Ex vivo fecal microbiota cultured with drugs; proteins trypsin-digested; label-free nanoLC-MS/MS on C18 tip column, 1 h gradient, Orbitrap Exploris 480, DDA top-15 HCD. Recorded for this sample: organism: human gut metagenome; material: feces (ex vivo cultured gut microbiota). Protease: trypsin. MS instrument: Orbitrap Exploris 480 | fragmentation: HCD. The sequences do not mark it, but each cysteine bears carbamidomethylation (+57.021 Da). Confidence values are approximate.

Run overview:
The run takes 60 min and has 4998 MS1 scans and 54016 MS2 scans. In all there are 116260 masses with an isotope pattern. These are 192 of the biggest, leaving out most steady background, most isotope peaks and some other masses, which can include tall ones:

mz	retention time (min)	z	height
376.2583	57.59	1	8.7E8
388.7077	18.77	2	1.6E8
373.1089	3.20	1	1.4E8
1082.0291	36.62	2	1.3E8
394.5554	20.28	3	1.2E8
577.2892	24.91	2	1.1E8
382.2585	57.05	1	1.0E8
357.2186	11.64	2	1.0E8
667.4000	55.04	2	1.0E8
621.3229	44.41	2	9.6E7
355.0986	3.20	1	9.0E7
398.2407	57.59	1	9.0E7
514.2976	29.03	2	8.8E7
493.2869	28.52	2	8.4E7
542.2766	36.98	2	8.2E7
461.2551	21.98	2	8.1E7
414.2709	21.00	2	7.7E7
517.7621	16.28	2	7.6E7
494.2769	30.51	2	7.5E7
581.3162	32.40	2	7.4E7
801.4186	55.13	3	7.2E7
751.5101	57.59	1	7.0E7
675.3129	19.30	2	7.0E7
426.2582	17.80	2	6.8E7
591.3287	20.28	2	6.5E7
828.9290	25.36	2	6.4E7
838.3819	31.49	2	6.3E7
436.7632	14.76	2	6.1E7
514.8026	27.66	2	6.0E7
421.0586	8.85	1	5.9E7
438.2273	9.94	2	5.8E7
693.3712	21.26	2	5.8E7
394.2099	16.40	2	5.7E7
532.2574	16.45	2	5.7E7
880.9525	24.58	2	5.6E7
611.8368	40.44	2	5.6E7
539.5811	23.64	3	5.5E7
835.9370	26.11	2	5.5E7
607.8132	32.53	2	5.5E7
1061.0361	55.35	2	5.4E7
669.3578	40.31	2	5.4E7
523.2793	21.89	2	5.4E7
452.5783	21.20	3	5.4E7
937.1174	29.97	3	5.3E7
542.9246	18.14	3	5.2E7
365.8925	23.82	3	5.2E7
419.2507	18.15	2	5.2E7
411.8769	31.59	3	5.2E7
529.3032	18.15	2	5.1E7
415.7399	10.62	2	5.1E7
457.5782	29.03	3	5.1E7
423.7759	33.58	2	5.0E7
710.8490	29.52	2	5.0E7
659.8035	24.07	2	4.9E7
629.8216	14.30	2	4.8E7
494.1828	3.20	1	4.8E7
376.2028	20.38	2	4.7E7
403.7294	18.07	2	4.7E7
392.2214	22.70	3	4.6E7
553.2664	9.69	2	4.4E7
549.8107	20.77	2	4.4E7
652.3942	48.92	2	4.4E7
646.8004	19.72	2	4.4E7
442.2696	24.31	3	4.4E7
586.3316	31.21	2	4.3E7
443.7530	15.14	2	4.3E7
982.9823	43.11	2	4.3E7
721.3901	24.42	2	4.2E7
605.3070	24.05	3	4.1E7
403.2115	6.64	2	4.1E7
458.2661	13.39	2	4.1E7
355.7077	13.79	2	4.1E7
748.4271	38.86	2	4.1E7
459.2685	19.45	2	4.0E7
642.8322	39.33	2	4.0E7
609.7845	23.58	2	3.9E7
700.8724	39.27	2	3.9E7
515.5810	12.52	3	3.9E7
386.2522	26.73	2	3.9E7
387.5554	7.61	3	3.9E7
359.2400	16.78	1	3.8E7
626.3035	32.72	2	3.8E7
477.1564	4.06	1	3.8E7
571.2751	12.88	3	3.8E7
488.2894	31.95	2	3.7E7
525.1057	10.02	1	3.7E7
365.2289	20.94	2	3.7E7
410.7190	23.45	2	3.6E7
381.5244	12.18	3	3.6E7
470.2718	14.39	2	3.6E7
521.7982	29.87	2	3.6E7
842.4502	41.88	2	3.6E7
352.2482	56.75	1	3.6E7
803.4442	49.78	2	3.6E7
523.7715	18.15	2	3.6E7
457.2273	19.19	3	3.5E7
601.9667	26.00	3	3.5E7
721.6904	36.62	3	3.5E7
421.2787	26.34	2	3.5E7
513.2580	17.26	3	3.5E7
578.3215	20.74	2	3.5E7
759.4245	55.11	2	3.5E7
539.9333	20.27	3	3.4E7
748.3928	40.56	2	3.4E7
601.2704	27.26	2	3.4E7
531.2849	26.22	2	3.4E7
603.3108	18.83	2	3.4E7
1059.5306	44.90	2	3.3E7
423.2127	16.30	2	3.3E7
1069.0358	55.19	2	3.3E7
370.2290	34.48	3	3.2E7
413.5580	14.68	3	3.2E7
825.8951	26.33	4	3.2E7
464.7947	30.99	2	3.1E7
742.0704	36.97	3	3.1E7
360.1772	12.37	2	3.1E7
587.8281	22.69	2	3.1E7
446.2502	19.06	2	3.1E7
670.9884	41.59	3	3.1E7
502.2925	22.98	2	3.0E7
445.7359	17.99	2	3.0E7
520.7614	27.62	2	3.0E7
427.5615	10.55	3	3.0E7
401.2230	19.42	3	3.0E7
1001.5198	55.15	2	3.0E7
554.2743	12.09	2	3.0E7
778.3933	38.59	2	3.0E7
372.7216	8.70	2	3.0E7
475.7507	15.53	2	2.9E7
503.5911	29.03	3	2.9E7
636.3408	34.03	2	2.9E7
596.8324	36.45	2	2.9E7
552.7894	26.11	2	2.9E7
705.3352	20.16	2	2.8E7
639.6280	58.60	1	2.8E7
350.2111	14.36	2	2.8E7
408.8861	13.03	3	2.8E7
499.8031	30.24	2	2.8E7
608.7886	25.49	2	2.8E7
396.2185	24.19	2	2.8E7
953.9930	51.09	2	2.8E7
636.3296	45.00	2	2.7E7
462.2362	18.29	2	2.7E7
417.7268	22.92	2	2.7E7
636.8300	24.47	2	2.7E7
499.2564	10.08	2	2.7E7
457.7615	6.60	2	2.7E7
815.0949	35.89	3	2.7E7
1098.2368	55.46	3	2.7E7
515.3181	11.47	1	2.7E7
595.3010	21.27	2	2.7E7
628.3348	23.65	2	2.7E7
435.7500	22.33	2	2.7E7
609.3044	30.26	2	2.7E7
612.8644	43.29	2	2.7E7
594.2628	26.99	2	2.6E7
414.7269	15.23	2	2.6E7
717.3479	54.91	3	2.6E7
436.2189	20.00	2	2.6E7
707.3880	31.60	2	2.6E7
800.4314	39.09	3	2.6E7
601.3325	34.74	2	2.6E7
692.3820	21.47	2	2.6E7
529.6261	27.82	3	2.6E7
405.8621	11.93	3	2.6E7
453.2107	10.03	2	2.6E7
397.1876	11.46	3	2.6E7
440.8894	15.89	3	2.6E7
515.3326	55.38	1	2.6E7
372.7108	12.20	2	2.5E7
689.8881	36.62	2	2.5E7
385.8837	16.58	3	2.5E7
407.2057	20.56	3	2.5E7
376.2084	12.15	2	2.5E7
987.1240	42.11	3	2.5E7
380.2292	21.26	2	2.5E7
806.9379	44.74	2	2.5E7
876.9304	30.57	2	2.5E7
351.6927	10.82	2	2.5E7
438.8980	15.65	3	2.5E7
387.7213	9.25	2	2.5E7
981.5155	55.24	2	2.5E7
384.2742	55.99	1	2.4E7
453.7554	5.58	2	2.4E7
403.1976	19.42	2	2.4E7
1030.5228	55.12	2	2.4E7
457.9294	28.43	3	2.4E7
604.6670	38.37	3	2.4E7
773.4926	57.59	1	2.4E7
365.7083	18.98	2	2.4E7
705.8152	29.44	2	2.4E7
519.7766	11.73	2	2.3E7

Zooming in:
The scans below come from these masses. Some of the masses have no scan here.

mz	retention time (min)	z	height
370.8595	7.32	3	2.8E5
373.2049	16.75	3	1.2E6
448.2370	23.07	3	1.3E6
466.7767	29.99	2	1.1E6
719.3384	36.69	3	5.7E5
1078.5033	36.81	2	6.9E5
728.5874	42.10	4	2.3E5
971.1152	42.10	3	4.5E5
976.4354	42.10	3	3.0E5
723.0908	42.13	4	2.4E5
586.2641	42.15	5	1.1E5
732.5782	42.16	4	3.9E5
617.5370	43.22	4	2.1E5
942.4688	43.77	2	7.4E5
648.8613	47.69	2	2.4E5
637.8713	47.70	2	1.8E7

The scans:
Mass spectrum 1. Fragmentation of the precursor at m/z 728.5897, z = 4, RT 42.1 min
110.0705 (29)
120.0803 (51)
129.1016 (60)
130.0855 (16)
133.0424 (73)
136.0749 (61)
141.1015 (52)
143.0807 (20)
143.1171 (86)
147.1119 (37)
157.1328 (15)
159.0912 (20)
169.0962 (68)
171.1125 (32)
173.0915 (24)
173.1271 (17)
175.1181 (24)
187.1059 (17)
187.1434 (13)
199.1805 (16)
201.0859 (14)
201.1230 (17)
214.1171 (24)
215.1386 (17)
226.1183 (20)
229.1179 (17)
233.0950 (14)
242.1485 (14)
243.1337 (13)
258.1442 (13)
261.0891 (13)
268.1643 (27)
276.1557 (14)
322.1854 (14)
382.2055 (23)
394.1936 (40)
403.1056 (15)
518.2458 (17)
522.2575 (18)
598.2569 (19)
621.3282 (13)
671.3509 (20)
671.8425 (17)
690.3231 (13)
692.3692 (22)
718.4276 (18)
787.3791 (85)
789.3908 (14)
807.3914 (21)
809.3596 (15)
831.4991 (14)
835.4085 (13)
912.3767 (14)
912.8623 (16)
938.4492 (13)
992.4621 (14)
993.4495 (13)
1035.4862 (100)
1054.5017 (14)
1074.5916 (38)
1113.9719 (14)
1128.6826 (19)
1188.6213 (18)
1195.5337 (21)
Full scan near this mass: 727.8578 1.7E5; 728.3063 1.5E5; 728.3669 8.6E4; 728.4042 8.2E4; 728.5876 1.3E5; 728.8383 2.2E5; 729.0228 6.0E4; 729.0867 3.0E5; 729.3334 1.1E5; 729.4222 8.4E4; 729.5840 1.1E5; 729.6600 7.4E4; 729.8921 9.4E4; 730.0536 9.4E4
Assigned peaks: 110.0705 -> immonium H, 120.0803 -> immonium F, 129.1016 -> y1-H2O, 130.0855 -> y1-NH3, 136.0749 -> immonium Y, 143.1171 -> a2, 147.1119 -> y1, 171.1125 -> b2, 258.1442 -> y2-H2O, 268.1643 -> b3, 276.1557 -> y2, 394.1936 -> y7++, 690.3231 -> y6, 787.3791 -> y7, 809.3596 -> y22+++, 1195.5337 -> b23-H2O++
Peptide candidates:
* GIPAFSIYGHDVQDADDTSIPADVEEK plus a sodium ion in place of a proton (+21.982 Da), site not determined (prob. 40%)

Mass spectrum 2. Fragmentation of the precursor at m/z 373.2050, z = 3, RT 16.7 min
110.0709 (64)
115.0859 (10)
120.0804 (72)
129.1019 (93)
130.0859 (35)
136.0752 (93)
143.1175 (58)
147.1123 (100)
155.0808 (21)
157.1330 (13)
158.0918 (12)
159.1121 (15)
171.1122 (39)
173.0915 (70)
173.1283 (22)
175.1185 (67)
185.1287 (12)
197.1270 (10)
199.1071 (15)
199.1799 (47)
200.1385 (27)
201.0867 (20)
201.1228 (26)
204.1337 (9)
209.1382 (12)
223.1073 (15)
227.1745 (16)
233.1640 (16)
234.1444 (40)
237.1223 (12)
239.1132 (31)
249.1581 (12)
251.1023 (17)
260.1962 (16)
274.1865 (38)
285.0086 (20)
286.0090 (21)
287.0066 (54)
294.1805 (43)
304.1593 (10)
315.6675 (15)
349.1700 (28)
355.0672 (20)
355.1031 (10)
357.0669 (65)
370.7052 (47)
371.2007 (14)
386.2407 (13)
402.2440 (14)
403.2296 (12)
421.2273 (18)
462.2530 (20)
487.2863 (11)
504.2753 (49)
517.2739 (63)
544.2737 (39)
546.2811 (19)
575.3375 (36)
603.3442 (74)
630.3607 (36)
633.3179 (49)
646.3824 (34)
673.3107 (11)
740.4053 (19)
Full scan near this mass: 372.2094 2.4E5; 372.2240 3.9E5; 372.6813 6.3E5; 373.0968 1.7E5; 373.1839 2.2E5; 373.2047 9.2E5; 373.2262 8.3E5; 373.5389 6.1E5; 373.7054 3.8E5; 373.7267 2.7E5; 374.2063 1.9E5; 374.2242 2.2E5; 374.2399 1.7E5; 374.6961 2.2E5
Assigned peaks: 110.0709 -> immonium H, 136.0752 -> immonium Y, 158.0918 -> y1-NH3, 175.1185 -> y1, 249.1581 -> a2, 274.1865 -> y2, 370.7052 -> y6++, 403.2296 -> y3, 421.2273 -> y7++, 504.2753 -> y4, 603.3442 -> y5, 740.4053 -> y6
Peptide candidates:
* LYTHVTEVR (prob. 99%)

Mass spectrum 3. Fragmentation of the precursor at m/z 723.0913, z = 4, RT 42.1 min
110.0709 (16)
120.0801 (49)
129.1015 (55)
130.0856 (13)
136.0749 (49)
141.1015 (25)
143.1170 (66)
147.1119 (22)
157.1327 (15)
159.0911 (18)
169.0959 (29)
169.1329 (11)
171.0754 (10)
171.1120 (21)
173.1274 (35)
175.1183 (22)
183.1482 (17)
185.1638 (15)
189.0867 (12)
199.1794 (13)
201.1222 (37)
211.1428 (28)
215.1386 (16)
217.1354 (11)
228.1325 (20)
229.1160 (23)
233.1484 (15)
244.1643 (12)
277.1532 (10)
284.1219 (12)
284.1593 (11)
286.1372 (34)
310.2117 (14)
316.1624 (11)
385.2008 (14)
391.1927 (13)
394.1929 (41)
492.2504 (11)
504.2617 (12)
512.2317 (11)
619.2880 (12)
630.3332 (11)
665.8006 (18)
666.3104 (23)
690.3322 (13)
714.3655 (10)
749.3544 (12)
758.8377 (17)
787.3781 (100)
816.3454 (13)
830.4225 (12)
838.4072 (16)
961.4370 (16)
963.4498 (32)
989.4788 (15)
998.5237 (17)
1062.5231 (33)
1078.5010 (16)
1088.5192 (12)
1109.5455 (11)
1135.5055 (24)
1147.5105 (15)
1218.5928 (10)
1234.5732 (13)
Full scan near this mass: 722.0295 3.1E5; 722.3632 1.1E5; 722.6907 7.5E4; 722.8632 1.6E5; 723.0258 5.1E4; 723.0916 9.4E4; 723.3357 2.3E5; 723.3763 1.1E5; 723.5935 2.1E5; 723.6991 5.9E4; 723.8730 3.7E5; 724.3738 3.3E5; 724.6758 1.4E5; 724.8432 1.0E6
Assigned peaks: 110.0709 -> immonium H, 120.0801 -> immonium F, 129.1015 -> y1-H2O, 130.0856 -> y1-NH3, 136.0749 -> immonium Y, 143.1170 -> a2, 147.1119 -> y1, 171.1120 -> b2, 284.1219 -> int(PAD), 286.1372 -> int(ADV), 316.1624 -> int(PAF), 394.1929 -> y7++, 504.2617 -> y4, 512.2317 -> int(PADVE), 619.2880 -> y5, 690.3322 -> y6, 787.3781 -> y7
Peptide candidates:
* GIPAFSIYGHDVQDADDTSIPADVEEK (prob. 60%)

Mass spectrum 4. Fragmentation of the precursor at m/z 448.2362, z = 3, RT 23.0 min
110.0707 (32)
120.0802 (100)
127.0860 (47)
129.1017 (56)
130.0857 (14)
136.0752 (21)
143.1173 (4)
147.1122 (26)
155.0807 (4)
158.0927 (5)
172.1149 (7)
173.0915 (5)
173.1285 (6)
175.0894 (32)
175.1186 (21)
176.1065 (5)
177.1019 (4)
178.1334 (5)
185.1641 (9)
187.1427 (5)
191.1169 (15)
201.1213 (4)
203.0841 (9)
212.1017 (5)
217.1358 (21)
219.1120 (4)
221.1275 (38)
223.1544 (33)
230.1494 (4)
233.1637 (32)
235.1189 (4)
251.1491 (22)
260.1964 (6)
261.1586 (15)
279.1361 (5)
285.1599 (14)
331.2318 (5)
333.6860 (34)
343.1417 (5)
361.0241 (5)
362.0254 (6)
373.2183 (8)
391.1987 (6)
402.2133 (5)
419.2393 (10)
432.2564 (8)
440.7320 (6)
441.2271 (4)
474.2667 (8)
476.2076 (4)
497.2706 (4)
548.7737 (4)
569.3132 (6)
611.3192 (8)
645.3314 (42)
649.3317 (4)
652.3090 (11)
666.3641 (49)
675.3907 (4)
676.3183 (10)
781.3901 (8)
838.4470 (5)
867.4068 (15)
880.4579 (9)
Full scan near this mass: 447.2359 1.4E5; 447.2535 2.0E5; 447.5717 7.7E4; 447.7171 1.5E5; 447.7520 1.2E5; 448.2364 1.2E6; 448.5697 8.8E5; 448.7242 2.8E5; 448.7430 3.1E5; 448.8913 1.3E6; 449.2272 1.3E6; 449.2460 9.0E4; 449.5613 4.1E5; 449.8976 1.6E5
Assigned peaks: 110.0707 -> immonium H, 120.0802 -> immonium F, 158.0927 -> y1-NH3, 175.0894 -> a2, 175.1186 -> y1, 203.0841 -> b2, 285.1599 -> y4++, 333.6860 -> y5++, 391.1987 -> y6++, 432.2564 -> y3, 440.7320 -> y7++, 497.2706 -> y8++, 569.3132 -> y4, 649.3317 -> y5-NH3, 666.3641 -> y5, 781.3901 -> y6, 880.4579 -> y7
Peptide candidates:
* AMFIVDPHKER (prob. 99%)
Likely co-fragmented peptide: MNNFNLHTPTR, charge 3, m/z 448.89; its peaks: 373.2183 -> y3, 474.2667 -> y4, 611.3192 -> y5, 838.4470 -> y7

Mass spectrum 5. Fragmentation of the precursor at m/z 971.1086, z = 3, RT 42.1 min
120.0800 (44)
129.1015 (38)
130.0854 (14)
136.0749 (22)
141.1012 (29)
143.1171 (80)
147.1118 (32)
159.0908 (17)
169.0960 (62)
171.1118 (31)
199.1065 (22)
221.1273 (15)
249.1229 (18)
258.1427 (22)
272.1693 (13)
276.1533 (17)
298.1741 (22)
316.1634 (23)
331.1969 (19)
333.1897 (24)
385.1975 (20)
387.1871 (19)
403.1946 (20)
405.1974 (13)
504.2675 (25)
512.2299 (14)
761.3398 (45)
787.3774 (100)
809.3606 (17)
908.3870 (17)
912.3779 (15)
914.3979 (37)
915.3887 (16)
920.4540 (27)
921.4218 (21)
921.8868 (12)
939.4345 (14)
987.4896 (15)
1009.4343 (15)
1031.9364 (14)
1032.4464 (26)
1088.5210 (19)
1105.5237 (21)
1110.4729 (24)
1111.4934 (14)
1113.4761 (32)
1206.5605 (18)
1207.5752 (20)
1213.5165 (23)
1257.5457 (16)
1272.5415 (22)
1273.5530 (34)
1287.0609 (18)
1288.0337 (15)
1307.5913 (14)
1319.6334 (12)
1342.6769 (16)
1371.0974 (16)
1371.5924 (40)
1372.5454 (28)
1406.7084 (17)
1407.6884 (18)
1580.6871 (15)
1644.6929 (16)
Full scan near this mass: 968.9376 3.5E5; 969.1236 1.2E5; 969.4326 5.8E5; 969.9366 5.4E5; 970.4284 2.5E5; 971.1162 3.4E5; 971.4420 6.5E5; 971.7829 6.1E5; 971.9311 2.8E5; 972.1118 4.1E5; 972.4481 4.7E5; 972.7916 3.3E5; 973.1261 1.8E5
Assigned peaks: 120.0800 -> immonium F, 129.1015 -> y1-H2O, 130.0854 -> y1-NH3, 136.0749 -> immonium Y, 143.1171 -> a2, 147.1118 -> y1, 171.1118 -> b2, 258.1427 -> y2-H2O, 276.1533 -> y2, 298.1741 -> int(SIP), 316.1634 -> int(PAF), 387.1871 -> y3-H2O, 403.1946 -> int(PAFS), 405.1974 -> y3, 504.2675 -> y4, 512.2299 -> int(PADVE), 787.3774 -> y7, 912.3779 -> b17++, 914.3979 -> y25+++, 987.4896 -> y9, 1031.9364 -> y19++, 1032.4464 -> y19++ isotope, 1111.4934 -> b21++, 1113.4761 -> y20++, 1213.5165 -> y22++, 1287.0609 -> y23++, 1371.0974 -> y25++, 1371.5924 -> y25++ isotope
Peptide candidates:
* GIPAFSIYGHDVQDADDTSIPADVEEK, carrying a sodium ion in place of a proton (+21.982 Da) at an undetermined site (prob. 90%)

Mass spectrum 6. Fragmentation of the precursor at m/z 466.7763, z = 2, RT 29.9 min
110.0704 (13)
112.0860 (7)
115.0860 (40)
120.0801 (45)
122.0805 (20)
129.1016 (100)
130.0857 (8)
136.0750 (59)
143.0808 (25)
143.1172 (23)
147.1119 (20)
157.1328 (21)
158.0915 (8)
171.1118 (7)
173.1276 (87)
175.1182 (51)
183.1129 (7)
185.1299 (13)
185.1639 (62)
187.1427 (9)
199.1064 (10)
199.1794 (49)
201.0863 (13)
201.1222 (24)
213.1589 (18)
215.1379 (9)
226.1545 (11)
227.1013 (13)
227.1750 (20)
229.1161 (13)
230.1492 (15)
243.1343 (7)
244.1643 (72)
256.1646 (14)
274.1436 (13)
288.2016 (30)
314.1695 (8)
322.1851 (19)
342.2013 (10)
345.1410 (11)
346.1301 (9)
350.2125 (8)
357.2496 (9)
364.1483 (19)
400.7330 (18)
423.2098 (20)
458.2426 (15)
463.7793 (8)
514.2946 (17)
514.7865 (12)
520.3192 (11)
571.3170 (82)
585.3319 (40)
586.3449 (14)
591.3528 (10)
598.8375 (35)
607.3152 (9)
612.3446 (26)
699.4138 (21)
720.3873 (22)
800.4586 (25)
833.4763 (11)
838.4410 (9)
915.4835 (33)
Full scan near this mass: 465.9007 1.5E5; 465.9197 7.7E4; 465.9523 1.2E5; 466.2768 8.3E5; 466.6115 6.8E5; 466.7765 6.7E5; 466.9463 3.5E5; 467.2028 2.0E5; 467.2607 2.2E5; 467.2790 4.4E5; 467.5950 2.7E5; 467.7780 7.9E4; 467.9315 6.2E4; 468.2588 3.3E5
Assigned peaks: 129.1016 -> y1-H2O, 130.0857 -> y1-NH3, 136.0750 -> immonium Y, 147.1119 -> y1, 185.1639 -> a2, 213.1589 -> b2, 226.1545 -> y2-H2O, 244.1643 -> y2, 314.1695 -> int(LEA), 342.2013 -> b3, 357.2496 -> y3, 364.1483 -> int(EAY), 520.3192 -> y4, 591.3528 -> y5, 720.3873 -> y6, 833.4763 -> y7
Peptide candidates:
* VLEAYLPK (prob. 99%)
Likely co-fragmented peptide: AAILLDTKGPEIR, charge 3, m/z 466.27; its peaks: 143.0808 -> b2, 175.1182 -> y1, 256.1646 -> b3, 288.2016 -> y2, 514.2946 -> y4, 571.3170 -> y5, 699.4138 -> y6, 800.4586 -> y7, 915.4835 -> y8

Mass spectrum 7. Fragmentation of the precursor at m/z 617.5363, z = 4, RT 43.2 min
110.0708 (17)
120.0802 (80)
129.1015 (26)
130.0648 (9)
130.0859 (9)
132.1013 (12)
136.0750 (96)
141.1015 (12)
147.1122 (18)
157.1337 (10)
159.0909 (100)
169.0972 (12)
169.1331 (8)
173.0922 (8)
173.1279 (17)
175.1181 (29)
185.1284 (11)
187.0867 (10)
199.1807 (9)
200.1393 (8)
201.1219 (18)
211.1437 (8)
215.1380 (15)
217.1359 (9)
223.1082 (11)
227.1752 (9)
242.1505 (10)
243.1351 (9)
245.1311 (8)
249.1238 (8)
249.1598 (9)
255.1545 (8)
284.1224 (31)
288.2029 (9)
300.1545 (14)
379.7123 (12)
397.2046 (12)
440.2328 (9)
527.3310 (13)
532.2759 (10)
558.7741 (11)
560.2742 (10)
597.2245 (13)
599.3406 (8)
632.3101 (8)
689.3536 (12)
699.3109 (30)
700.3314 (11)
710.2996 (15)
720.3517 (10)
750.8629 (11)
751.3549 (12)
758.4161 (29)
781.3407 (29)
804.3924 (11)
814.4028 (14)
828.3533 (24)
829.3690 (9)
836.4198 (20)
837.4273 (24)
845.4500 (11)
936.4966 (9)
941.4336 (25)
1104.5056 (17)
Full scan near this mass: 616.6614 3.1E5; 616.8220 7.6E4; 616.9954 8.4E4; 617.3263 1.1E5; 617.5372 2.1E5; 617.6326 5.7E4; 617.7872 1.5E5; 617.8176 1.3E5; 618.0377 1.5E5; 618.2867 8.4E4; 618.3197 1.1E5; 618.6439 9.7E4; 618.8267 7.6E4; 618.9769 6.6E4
Assigned peaks: 110.0708 -> immonium H, 136.0750 -> immonium Y, 159.0909 -> immonium W, 175.1181 -> y1, 284.1224 -> int(PAD), 300.1545 -> int(ADL), 397.2046 -> int(PADL), 440.2328 -> y3, 597.2245 -> b6, 699.3109 -> y6, 710.2996 -> b7, 750.8629 -> y13++, 781.3407 -> b8, 828.3533 -> y7, 941.4336 -> y8, 1104.5056 -> y9
Peptide candidates:
* GSHADELAWPADLYLEGSDQHR (prob. 90%)

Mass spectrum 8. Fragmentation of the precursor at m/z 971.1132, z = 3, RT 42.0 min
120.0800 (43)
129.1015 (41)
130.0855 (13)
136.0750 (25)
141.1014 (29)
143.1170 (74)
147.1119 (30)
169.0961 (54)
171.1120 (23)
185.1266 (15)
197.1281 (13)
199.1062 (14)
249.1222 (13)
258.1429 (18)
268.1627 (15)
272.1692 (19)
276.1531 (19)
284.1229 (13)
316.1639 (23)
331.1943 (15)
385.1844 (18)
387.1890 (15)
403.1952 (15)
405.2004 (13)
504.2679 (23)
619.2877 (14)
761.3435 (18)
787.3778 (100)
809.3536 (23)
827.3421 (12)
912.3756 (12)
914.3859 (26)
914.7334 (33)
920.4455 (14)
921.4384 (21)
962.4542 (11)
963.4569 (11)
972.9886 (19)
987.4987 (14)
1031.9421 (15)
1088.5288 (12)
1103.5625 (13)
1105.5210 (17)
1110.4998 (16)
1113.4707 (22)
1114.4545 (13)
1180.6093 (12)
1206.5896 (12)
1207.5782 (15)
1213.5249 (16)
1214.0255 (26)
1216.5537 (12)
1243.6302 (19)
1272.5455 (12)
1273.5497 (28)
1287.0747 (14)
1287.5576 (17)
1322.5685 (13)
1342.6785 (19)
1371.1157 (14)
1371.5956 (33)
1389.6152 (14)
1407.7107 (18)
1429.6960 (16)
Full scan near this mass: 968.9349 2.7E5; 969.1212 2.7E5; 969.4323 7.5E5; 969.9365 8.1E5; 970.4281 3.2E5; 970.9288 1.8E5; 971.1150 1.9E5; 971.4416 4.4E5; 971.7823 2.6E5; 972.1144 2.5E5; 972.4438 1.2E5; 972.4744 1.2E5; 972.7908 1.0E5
Same precursor as scan 5 and at about the same time. Shared peaks include that scan's y4, y7, y9, y19++, y20++, y22++, y23++ and y25++.
Assigned peaks: 120.0800 -> immonium F, 129.1015 -> y1-H2O, 130.0855 -> y1-NH3, 136.0750 -> immonium Y, 141.1014 -> int(PA-CO), 143.1170 -> a2, 147.1119 -> y1, 169.0961 -> int(PA), 171.1120 -> b2, 258.1429 -> y2-H2O, 268.1627 -> b3, 276.1531 -> y2, 284.1229 -> int(PAD), 316.1639 -> int(PAF), 385.1844 -> y7-H2O++, 387.1890 -> y3-H2O, 403.1952 -> int(PAFS), 405.2004 -> y3, 504.2679 -> y4, 619.2877 -> y5, 787.3778 -> y7, 912.3756 -> b17++, 987.4987 -> y9, 1031.9421 -> y19++, 1088.5288 -> y10, 1113.4707 -> y20++, 1213.5249 -> y22++, 1214.0255 -> y22++ isotope, 1287.0747 -> y23++, 1322.5685 -> y24++, 1371.1157 -> y25++, 1371.5956 -> y13-H2O, 1389.6152 -> y13
Peptide candidates:
* GIPAFSIYGHDVQDADDTSIPADVEEK plus a sodium ion in place of a proton (+21.982 Da), site not determined (prob. 90%)

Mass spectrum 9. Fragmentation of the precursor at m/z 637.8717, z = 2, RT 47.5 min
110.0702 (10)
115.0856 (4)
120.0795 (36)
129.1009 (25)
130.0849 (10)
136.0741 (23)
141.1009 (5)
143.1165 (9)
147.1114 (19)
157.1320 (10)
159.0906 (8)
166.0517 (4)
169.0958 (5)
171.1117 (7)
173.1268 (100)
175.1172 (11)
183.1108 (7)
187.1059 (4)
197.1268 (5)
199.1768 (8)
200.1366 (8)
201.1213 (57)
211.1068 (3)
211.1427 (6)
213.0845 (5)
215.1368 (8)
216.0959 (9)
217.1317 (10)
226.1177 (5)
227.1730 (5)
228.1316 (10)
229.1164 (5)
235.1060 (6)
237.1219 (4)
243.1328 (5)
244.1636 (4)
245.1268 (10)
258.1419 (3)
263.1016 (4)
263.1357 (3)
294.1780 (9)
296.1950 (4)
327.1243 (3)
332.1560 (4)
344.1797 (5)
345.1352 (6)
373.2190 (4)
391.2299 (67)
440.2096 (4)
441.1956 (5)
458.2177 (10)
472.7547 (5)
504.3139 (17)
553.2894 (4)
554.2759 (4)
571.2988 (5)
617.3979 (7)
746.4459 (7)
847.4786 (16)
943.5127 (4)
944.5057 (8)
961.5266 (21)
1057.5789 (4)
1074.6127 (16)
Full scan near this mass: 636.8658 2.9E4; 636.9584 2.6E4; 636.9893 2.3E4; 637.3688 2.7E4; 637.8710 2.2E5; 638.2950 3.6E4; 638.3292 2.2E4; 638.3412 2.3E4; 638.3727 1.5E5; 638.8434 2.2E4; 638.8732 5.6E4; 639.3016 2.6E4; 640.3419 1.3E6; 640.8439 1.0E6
Assigned peaks: 120.0795 -> immonium F, 129.1009 -> y1-H2O, 130.0849 -> y1-NH3, 147.1114 -> y1, 173.1268 -> a2, 183.1108 -> b2-H2O, 199.1768 -> int(LL-CO), 200.1366 -> int(LN-CO), 201.1213 -> b2, 211.1427 -> int(LP), 215.1368 -> int(EI-CO), 216.0959 -> int(NT), 217.1317 -> int(PF-CO), 227.1730 -> int(LL), 228.1316 -> int(LN), 243.1328 -> int(EI), 245.1268 -> int(PF), 294.1780 -> y2, 296.1950 -> b3-H2O, 327.1243 -> int(NTE-H2O), 344.1797 -> int(TEI), 345.1352 -> int(NTE), 373.2190 -> y3-H2O, 391.2299 -> y3, 458.2177 -> int(LNTE), 472.7547 -> y8-NH3++, 504.3139 -> y4, 617.3979 -> y5, 847.4786 -> y7, 943.5127 -> y8-H2O, 944.5057 -> y8-NH3, 961.5266 -> y8, 1057.5789 -> y9-NH3, 1074.6127 -> y9
Peptide candidates:
* SLLNTEILPFK (prob. 99%)

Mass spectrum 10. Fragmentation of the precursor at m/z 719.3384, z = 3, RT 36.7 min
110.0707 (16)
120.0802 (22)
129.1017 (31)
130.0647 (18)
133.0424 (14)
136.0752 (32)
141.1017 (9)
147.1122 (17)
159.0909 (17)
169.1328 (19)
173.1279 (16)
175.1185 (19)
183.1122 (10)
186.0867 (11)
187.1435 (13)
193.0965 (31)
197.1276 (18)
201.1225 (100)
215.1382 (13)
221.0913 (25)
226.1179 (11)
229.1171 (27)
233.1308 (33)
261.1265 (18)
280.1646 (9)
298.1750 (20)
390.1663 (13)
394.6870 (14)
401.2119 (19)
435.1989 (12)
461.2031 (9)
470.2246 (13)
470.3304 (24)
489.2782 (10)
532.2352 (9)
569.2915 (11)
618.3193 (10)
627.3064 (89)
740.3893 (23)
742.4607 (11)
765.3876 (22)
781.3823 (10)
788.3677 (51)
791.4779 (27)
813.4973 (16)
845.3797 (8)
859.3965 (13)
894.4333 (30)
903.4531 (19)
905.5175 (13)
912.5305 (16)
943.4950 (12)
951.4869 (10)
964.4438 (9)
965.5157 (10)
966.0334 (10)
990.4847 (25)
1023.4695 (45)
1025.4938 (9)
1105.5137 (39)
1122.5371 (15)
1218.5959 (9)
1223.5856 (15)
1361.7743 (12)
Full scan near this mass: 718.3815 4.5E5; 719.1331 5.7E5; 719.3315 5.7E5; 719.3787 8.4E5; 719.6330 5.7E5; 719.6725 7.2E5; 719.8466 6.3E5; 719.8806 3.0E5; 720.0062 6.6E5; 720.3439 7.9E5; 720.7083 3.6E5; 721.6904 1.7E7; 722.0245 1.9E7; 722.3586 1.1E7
Assigned peaks: 110.0707 -> immonium H, 129.1017 -> y1-H2O, 133.0424 -> immonium C(cam), 147.1122 -> y1, 159.0909 -> immonium W, 201.1225 -> a2, 229.1171 -> b2, 394.6870 -> y7++, 435.1989 -> y4, 569.2915 -> b11++, 781.3823 -> b8, 788.3677 -> y7, 859.3965 -> y8, 951.4869 -> b10, 964.4438 -> y18++
Peptide candidates:
* DISGLTHGIGWCAPQQGACK (prob. 90%)
Likely co-fragmented peptide: M(ox)LEAAGQQVPEDKVTLEINPSHPLLK, charge 4, m/z 719.13; its peaks: 261.1265 -> b2, 390.1663 -> b3, 461.2031 -> b4, 470.3304 -> y4, 791.4779 -> y7, 845.3797 -> b8, 905.5175 -> y8, 1361.7743 -> y12

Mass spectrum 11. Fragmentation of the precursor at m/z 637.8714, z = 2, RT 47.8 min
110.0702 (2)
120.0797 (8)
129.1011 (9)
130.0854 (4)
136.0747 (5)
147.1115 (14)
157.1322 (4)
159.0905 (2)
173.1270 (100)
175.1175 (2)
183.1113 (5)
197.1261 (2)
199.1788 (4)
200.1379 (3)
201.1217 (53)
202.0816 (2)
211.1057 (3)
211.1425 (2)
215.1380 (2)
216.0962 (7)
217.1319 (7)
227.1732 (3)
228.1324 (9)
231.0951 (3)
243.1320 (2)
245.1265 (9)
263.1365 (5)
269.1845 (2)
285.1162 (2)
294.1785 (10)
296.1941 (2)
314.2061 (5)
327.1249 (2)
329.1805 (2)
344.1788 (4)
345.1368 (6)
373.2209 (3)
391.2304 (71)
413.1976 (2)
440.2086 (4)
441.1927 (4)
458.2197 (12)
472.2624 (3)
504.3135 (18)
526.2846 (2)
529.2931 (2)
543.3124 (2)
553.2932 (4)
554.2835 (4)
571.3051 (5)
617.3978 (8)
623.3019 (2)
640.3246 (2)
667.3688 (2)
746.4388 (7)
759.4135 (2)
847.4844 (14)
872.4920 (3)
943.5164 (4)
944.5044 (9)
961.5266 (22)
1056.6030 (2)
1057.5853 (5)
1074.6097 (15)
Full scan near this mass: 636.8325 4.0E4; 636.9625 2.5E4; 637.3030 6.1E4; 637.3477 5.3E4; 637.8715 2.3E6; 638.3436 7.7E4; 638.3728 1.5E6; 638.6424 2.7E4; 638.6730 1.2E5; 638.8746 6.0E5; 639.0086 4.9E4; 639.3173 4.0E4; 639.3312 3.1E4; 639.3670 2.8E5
Same precursor as scan 9 and at about the same time. The peaks in common include that scan's y1, y2, y3, y4, y5, y7, y8 and y9.
Assigned peaks: 120.0797 -> immonium F, 129.1011 -> y1-H2O, 130.0854 -> y1-NH3, 147.1115 -> y1, 173.1270 -> a2, 183.1113 -> b2-H2O, 199.1788 -> int(LL-CO), 200.1379 -> int(LN-CO), 201.1217 -> b2, 211.1425 -> int(LP), 215.1380 -> int(EI-CO), 216.0962 -> int(NT), 217.1319 -> int(PF-CO), 227.1732 -> int(LL), 228.1324 -> int(LN), 231.0951 -> int(TE), 243.1320 -> int(EI), 245.1265 -> int(PF), 294.1785 -> y2, 296.1941 -> b3-H2O, 314.2061 -> b3, 327.1249 -> int(NTE-H2O), 329.1805 -> int(LNT), 344.1788 -> int(TEI), 345.1368 -> int(NTE), 373.2209 -> y3-H2O, 391.2304 -> y3, 458.2197 -> int(LNTE), 472.2624 -> y8-H2O++, 504.3135 -> y4, 529.2931 -> b5, 617.3978 -> y5, 640.3246 -> b6-H2O, 746.4388 -> y6, 847.4844 -> y7, 943.5164 -> y8-H2O, 944.5044 -> y8-NH3, 961.5266 -> y8, 1056.6030 -> y9-H2O, 1057.5853 -> y9-NH3, 1074.6097 -> y9
Peptide candidates:
* SLLNTEILPFK (prob. 99%)

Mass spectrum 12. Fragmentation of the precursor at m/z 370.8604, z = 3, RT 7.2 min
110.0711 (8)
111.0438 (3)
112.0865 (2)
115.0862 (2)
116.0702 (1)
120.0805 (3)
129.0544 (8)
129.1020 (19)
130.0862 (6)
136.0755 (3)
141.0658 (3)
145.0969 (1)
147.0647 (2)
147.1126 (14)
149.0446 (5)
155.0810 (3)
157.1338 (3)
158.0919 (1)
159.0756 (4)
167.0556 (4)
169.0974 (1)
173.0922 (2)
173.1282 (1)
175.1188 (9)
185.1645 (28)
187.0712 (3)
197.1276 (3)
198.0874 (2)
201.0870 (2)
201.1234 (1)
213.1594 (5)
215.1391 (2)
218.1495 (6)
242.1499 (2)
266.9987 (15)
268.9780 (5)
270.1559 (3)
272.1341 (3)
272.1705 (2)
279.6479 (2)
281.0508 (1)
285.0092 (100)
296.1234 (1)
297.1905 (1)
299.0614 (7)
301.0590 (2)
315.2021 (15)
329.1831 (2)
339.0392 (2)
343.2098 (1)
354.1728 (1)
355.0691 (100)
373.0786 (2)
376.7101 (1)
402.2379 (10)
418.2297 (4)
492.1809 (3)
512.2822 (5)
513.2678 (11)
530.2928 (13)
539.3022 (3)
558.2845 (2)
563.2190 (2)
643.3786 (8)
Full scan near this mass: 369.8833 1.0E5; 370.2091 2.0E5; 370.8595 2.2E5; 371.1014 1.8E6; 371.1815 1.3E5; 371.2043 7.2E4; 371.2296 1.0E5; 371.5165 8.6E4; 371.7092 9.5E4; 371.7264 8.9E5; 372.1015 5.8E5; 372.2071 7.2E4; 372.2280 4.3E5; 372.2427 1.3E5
Assigned peaks: 110.0711 -> immonium H, 112.0865 -> immonium R-NH3, 158.0919 -> y1-NH3, 159.0756 -> a2, 175.1188 -> y1, 187.0712 -> b2, 270.1559 -> y5++, 376.7101 -> y8++, 418.2297 -> y9-H2O++, 539.3022 -> y5
Peptide candidates:
* GEATGGVHGAVR (prob. 55%)

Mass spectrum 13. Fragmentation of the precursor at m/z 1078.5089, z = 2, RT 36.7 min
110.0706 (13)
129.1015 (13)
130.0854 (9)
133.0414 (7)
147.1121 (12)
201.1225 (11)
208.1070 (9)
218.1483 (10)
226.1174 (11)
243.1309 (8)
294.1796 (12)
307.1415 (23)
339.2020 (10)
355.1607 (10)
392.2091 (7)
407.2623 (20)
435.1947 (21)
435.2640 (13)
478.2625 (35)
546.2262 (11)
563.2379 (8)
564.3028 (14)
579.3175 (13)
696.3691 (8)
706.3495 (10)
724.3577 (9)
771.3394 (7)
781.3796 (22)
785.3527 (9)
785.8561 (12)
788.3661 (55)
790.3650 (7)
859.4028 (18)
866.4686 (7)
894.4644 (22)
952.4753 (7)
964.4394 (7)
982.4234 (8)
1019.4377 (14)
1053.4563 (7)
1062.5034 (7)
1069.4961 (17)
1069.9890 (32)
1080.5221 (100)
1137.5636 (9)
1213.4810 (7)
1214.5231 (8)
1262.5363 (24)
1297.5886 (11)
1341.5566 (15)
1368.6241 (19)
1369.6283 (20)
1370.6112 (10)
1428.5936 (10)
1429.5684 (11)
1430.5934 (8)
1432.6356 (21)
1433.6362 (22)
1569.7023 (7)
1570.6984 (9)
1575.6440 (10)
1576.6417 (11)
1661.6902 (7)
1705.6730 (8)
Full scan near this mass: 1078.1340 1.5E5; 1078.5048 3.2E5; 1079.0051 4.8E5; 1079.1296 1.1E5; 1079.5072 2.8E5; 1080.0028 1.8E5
Same neutral mass as scan 10, in a different charge state and at about the same time. Shared peaks include that scan's b8, y1, y4, y7, y8 and y18++.
Assigned peaks: 110.0706 -> immonium H, 129.1015 -> y1-H2O, 130.0854 -> y1-NH3, 133.0414 -> immonium C(cam), 147.1121 -> y1, 201.1225 -> a2, 226.1174 -> int(PQ), 307.1415 -> y2, 355.1607 -> b4-H2O, 435.1947 -> y4, 546.2262 -> y5-NH3, 706.3495 -> b7-H2O, 724.3577 -> b7, 771.3394 -> y7-NH3, 781.3796 -> b8, 785.3527 -> y14++, 785.8561 -> y14++ isotope, 788.3661 -> y7, 859.4028 -> y8, 866.4686 -> a9, 894.4644 -> b9, 964.4394 -> y18++, 1019.4377 -> y9, 1069.4961 -> precursor-H2O++, 1069.9890 -> precursor-NH3++, 1137.5636 -> b11, 1262.5363 -> y11, 1297.5886 -> b12, 1368.6241 -> b13, 1369.6283 -> b13 isotope, 1432.6356 -> y13, 1433.6362 -> y13 isotope, 1569.7023 -> y14, 1570.6984 -> y14 isotope
Peptide candidates:
* DISGLTHGIGWCAPQQGACK (prob. 99%)

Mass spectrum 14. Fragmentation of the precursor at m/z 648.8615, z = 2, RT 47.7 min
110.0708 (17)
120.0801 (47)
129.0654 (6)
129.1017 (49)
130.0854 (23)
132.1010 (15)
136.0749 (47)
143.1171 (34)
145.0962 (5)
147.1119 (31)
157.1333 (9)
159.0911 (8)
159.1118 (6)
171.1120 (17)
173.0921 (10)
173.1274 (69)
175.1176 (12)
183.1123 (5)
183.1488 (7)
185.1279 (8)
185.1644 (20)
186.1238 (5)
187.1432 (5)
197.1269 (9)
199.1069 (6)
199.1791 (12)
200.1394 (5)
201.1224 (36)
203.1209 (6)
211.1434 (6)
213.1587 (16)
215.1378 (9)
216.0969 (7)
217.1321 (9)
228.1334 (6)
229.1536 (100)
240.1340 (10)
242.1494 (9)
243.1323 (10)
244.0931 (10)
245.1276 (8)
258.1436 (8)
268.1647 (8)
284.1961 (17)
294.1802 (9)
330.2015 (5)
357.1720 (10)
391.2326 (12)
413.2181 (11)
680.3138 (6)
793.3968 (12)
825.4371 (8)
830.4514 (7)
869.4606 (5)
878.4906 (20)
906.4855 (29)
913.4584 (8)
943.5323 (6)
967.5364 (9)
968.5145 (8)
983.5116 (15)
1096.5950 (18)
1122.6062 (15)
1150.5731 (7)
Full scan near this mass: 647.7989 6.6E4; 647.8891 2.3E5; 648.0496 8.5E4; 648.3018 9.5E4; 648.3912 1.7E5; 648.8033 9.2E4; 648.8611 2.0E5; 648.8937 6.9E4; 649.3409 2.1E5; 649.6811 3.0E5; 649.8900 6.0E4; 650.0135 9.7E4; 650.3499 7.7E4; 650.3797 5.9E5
Relative to scan 9, this peptide measures about 21.98 Da heavier. Shared peaks include that scan's b2, y1, y2 and y3. Moved by the same mass: that scan's y7 to 869.4606, y8 to 983.5116, y9 to 1096.5950.
Assigned peaks: 120.0801 -> immonium F, 129.1017 -> y1-H2O, 130.0854 -> y1-NH3, 147.1119 -> y1, 173.1274 -> a2, 183.1123 -> b2-H2O, 201.1224 -> b2, 294.1802 -> y2, 391.2326 -> y3, 680.3138 -> b6, 793.3968 -> b7, 869.4606 -> y7, 878.4906 -> a8, 906.4855 -> b8, 983.5116 -> y8, 1096.5950 -> y9
Peptide candidates:
* SLLNTEILPFK + a sodium ion in place of a proton (+21.982 Da) (site open) (prob. 90%)

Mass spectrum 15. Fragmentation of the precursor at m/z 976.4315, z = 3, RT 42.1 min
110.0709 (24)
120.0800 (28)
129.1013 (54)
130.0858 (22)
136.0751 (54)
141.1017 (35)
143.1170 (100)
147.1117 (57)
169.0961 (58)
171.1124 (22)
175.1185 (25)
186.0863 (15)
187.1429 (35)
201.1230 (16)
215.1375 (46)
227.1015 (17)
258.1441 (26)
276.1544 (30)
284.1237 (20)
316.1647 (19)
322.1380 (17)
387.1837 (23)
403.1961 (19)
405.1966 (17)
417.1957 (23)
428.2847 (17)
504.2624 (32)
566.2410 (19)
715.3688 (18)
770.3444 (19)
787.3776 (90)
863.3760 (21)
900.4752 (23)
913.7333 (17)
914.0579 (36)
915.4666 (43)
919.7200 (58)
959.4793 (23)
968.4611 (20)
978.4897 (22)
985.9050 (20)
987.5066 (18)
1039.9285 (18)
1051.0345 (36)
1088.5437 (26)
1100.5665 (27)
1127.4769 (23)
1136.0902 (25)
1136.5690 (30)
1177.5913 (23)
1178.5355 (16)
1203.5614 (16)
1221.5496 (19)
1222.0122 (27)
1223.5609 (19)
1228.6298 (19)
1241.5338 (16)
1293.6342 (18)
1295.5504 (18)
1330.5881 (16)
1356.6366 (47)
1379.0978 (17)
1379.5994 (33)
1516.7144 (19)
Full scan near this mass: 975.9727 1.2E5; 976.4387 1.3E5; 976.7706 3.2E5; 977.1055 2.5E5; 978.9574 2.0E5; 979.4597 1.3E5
Relative to scan 8, this peptide measures about 15.95 Da heavier. Shared peaks include scan 8's b2, y1, y2, y3, y4, y7, y9 and y10. Moved by the same mass, divided by the ion's charge: that scan's y19++ to 1039.9285, y25++ to 1379.0978.
Assigned peaks: 110.0709 -> immonium H, 120.0800 -> immonium F, 129.1013 -> y1-H2O, 130.0858 -> y1-NH3, 136.0751 -> immonium Y, 143.1170 -> a2, 147.1117 -> y1, 171.1124 -> b2, 258.1441 -> y2-H2O, 276.1544 -> y2, 284.1237 -> int(PAD), 316.1647 -> int(PAF), 387.1837 -> y3-H2O, 403.1961 -> int(PAFS), 405.1966 -> y3, 417.1957 -> int(DTSI), 504.2624 -> y4, 770.3444 -> y7-NH3, 787.3776 -> y7, 900.4752 -> y8, 987.5066 -> y9, 1039.9285 -> y19++, 1088.5437 -> y10, 1203.5614 -> y11, 1295.5504 -> b12, 1330.5881 -> y24++, 1379.0978 -> y25++, 1379.5994 -> y25++ isotope
Peptide candidates:
* GIPAFSIYGHDVQDADDTSIPADVEEK plus a calcium ion in place of two protons (+37.947 Da), site not determined (prob. 90%)

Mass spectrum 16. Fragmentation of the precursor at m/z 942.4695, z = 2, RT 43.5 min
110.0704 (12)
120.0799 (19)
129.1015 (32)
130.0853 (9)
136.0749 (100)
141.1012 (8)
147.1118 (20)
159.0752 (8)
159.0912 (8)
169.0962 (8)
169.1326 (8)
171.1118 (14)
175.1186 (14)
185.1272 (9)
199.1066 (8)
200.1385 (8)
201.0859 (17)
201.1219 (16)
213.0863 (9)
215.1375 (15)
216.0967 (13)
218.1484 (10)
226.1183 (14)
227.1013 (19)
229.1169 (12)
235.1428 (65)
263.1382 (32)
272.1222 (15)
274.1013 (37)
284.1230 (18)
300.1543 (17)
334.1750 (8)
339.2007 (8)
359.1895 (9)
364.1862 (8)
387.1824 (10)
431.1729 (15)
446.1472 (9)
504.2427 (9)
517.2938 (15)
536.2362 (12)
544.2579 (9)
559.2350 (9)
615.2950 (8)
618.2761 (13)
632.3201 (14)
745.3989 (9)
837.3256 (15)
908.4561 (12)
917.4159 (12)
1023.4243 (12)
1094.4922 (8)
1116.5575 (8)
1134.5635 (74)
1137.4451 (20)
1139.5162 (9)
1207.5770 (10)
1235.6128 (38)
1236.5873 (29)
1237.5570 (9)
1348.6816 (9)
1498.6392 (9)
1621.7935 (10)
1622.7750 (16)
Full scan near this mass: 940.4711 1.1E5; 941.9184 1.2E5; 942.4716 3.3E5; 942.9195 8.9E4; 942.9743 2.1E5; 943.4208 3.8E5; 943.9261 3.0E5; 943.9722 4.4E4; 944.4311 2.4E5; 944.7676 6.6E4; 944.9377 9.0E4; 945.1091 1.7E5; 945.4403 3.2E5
Assigned peaks: 129.1015 -> y1-H2O, 130.0853 -> y1-NH3, 136.0749 -> immonium Y, 147.1118 -> y1, 159.0752 -> int(TG), 171.1118 -> int(TP-CO), 185.1272 -> int(AL), 199.1066 -> int(TP), 200.1385 -> y2-H2O, 201.1219 -> y2-NH3, 215.1375 -> int(IT), 218.1484 -> y2, 227.1013 -> int(PE), 229.1169 -> int(DI), 235.1428 -> a2, 263.1382 -> b2, 274.1013 -> int(TGD), 300.1543 -> int(LDA), 364.1862 -> b3, 387.1824 -> int(TGDI), 517.2938 -> y5, 536.2362 -> b5, 615.2950 -> y6-NH3, 618.2761 -> int(PEYLD), 632.3201 -> y6, 745.3989 -> y7, 908.4561 -> y8, 1116.5575 -> y10-H2O, 1134.5635 -> y10, 1139.5162 -> b10, 1235.6128 -> y11, 1348.6816 -> y12, 1621.7935 -> y15
Peptide candidates:
* YVTGDITPEYLDALDAK (prob. 99%)

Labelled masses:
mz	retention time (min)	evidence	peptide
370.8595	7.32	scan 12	GEATGGVHGAVR (uncertain)
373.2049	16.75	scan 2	LYTHVTEVR
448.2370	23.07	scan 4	AMFIVDPHKER
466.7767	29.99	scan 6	VLEAYLPK
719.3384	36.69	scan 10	DISGLTHGIGWCAPQQGACK
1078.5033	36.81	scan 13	DISGLTHGIGWCAPQQGACK
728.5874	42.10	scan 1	GIPAFSIYGHDVQDADDTSIPADVEEK, carrying a sodium ion in place of a proton (+21.982 Da) at an undetermined site (only a guess)
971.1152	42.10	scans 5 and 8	GIPAFSIYGHDVQDADDTSIPADVEEK and a sodium ion in place of a proton (+21.982 Da), position not fixed by the fragments
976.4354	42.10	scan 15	GIPAFSIYGHDVQDADDTSIPADVEEK with a calcium ion in place of two protons (+37.947 Da); the site is not settled
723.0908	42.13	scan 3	GIPAFSIYGHDVQDADDTSIPADVEEK (uncertain)
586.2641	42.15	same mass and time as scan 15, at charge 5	GIPAFSIYGHDVQDADDTSIPADVEEK and a calcium ion in place of two protons (+37.947 Da), position not fixed by the fragments
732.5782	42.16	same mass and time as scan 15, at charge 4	GIPAFSIYGHDVQDADDTSIPADVEEK with a calcium ion in place of two protons (+37.947 Da) (unlocalised)
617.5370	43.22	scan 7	GSHADELAWPADLYLEGSDQHR
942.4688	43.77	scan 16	YVTGDITPEYLDALDAK
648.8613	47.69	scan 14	SLLNTEILPFK and a sodium ion in place of a proton (+21.982 Da), position not fixed by the fragments
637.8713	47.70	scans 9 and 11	SLLNTEILPFK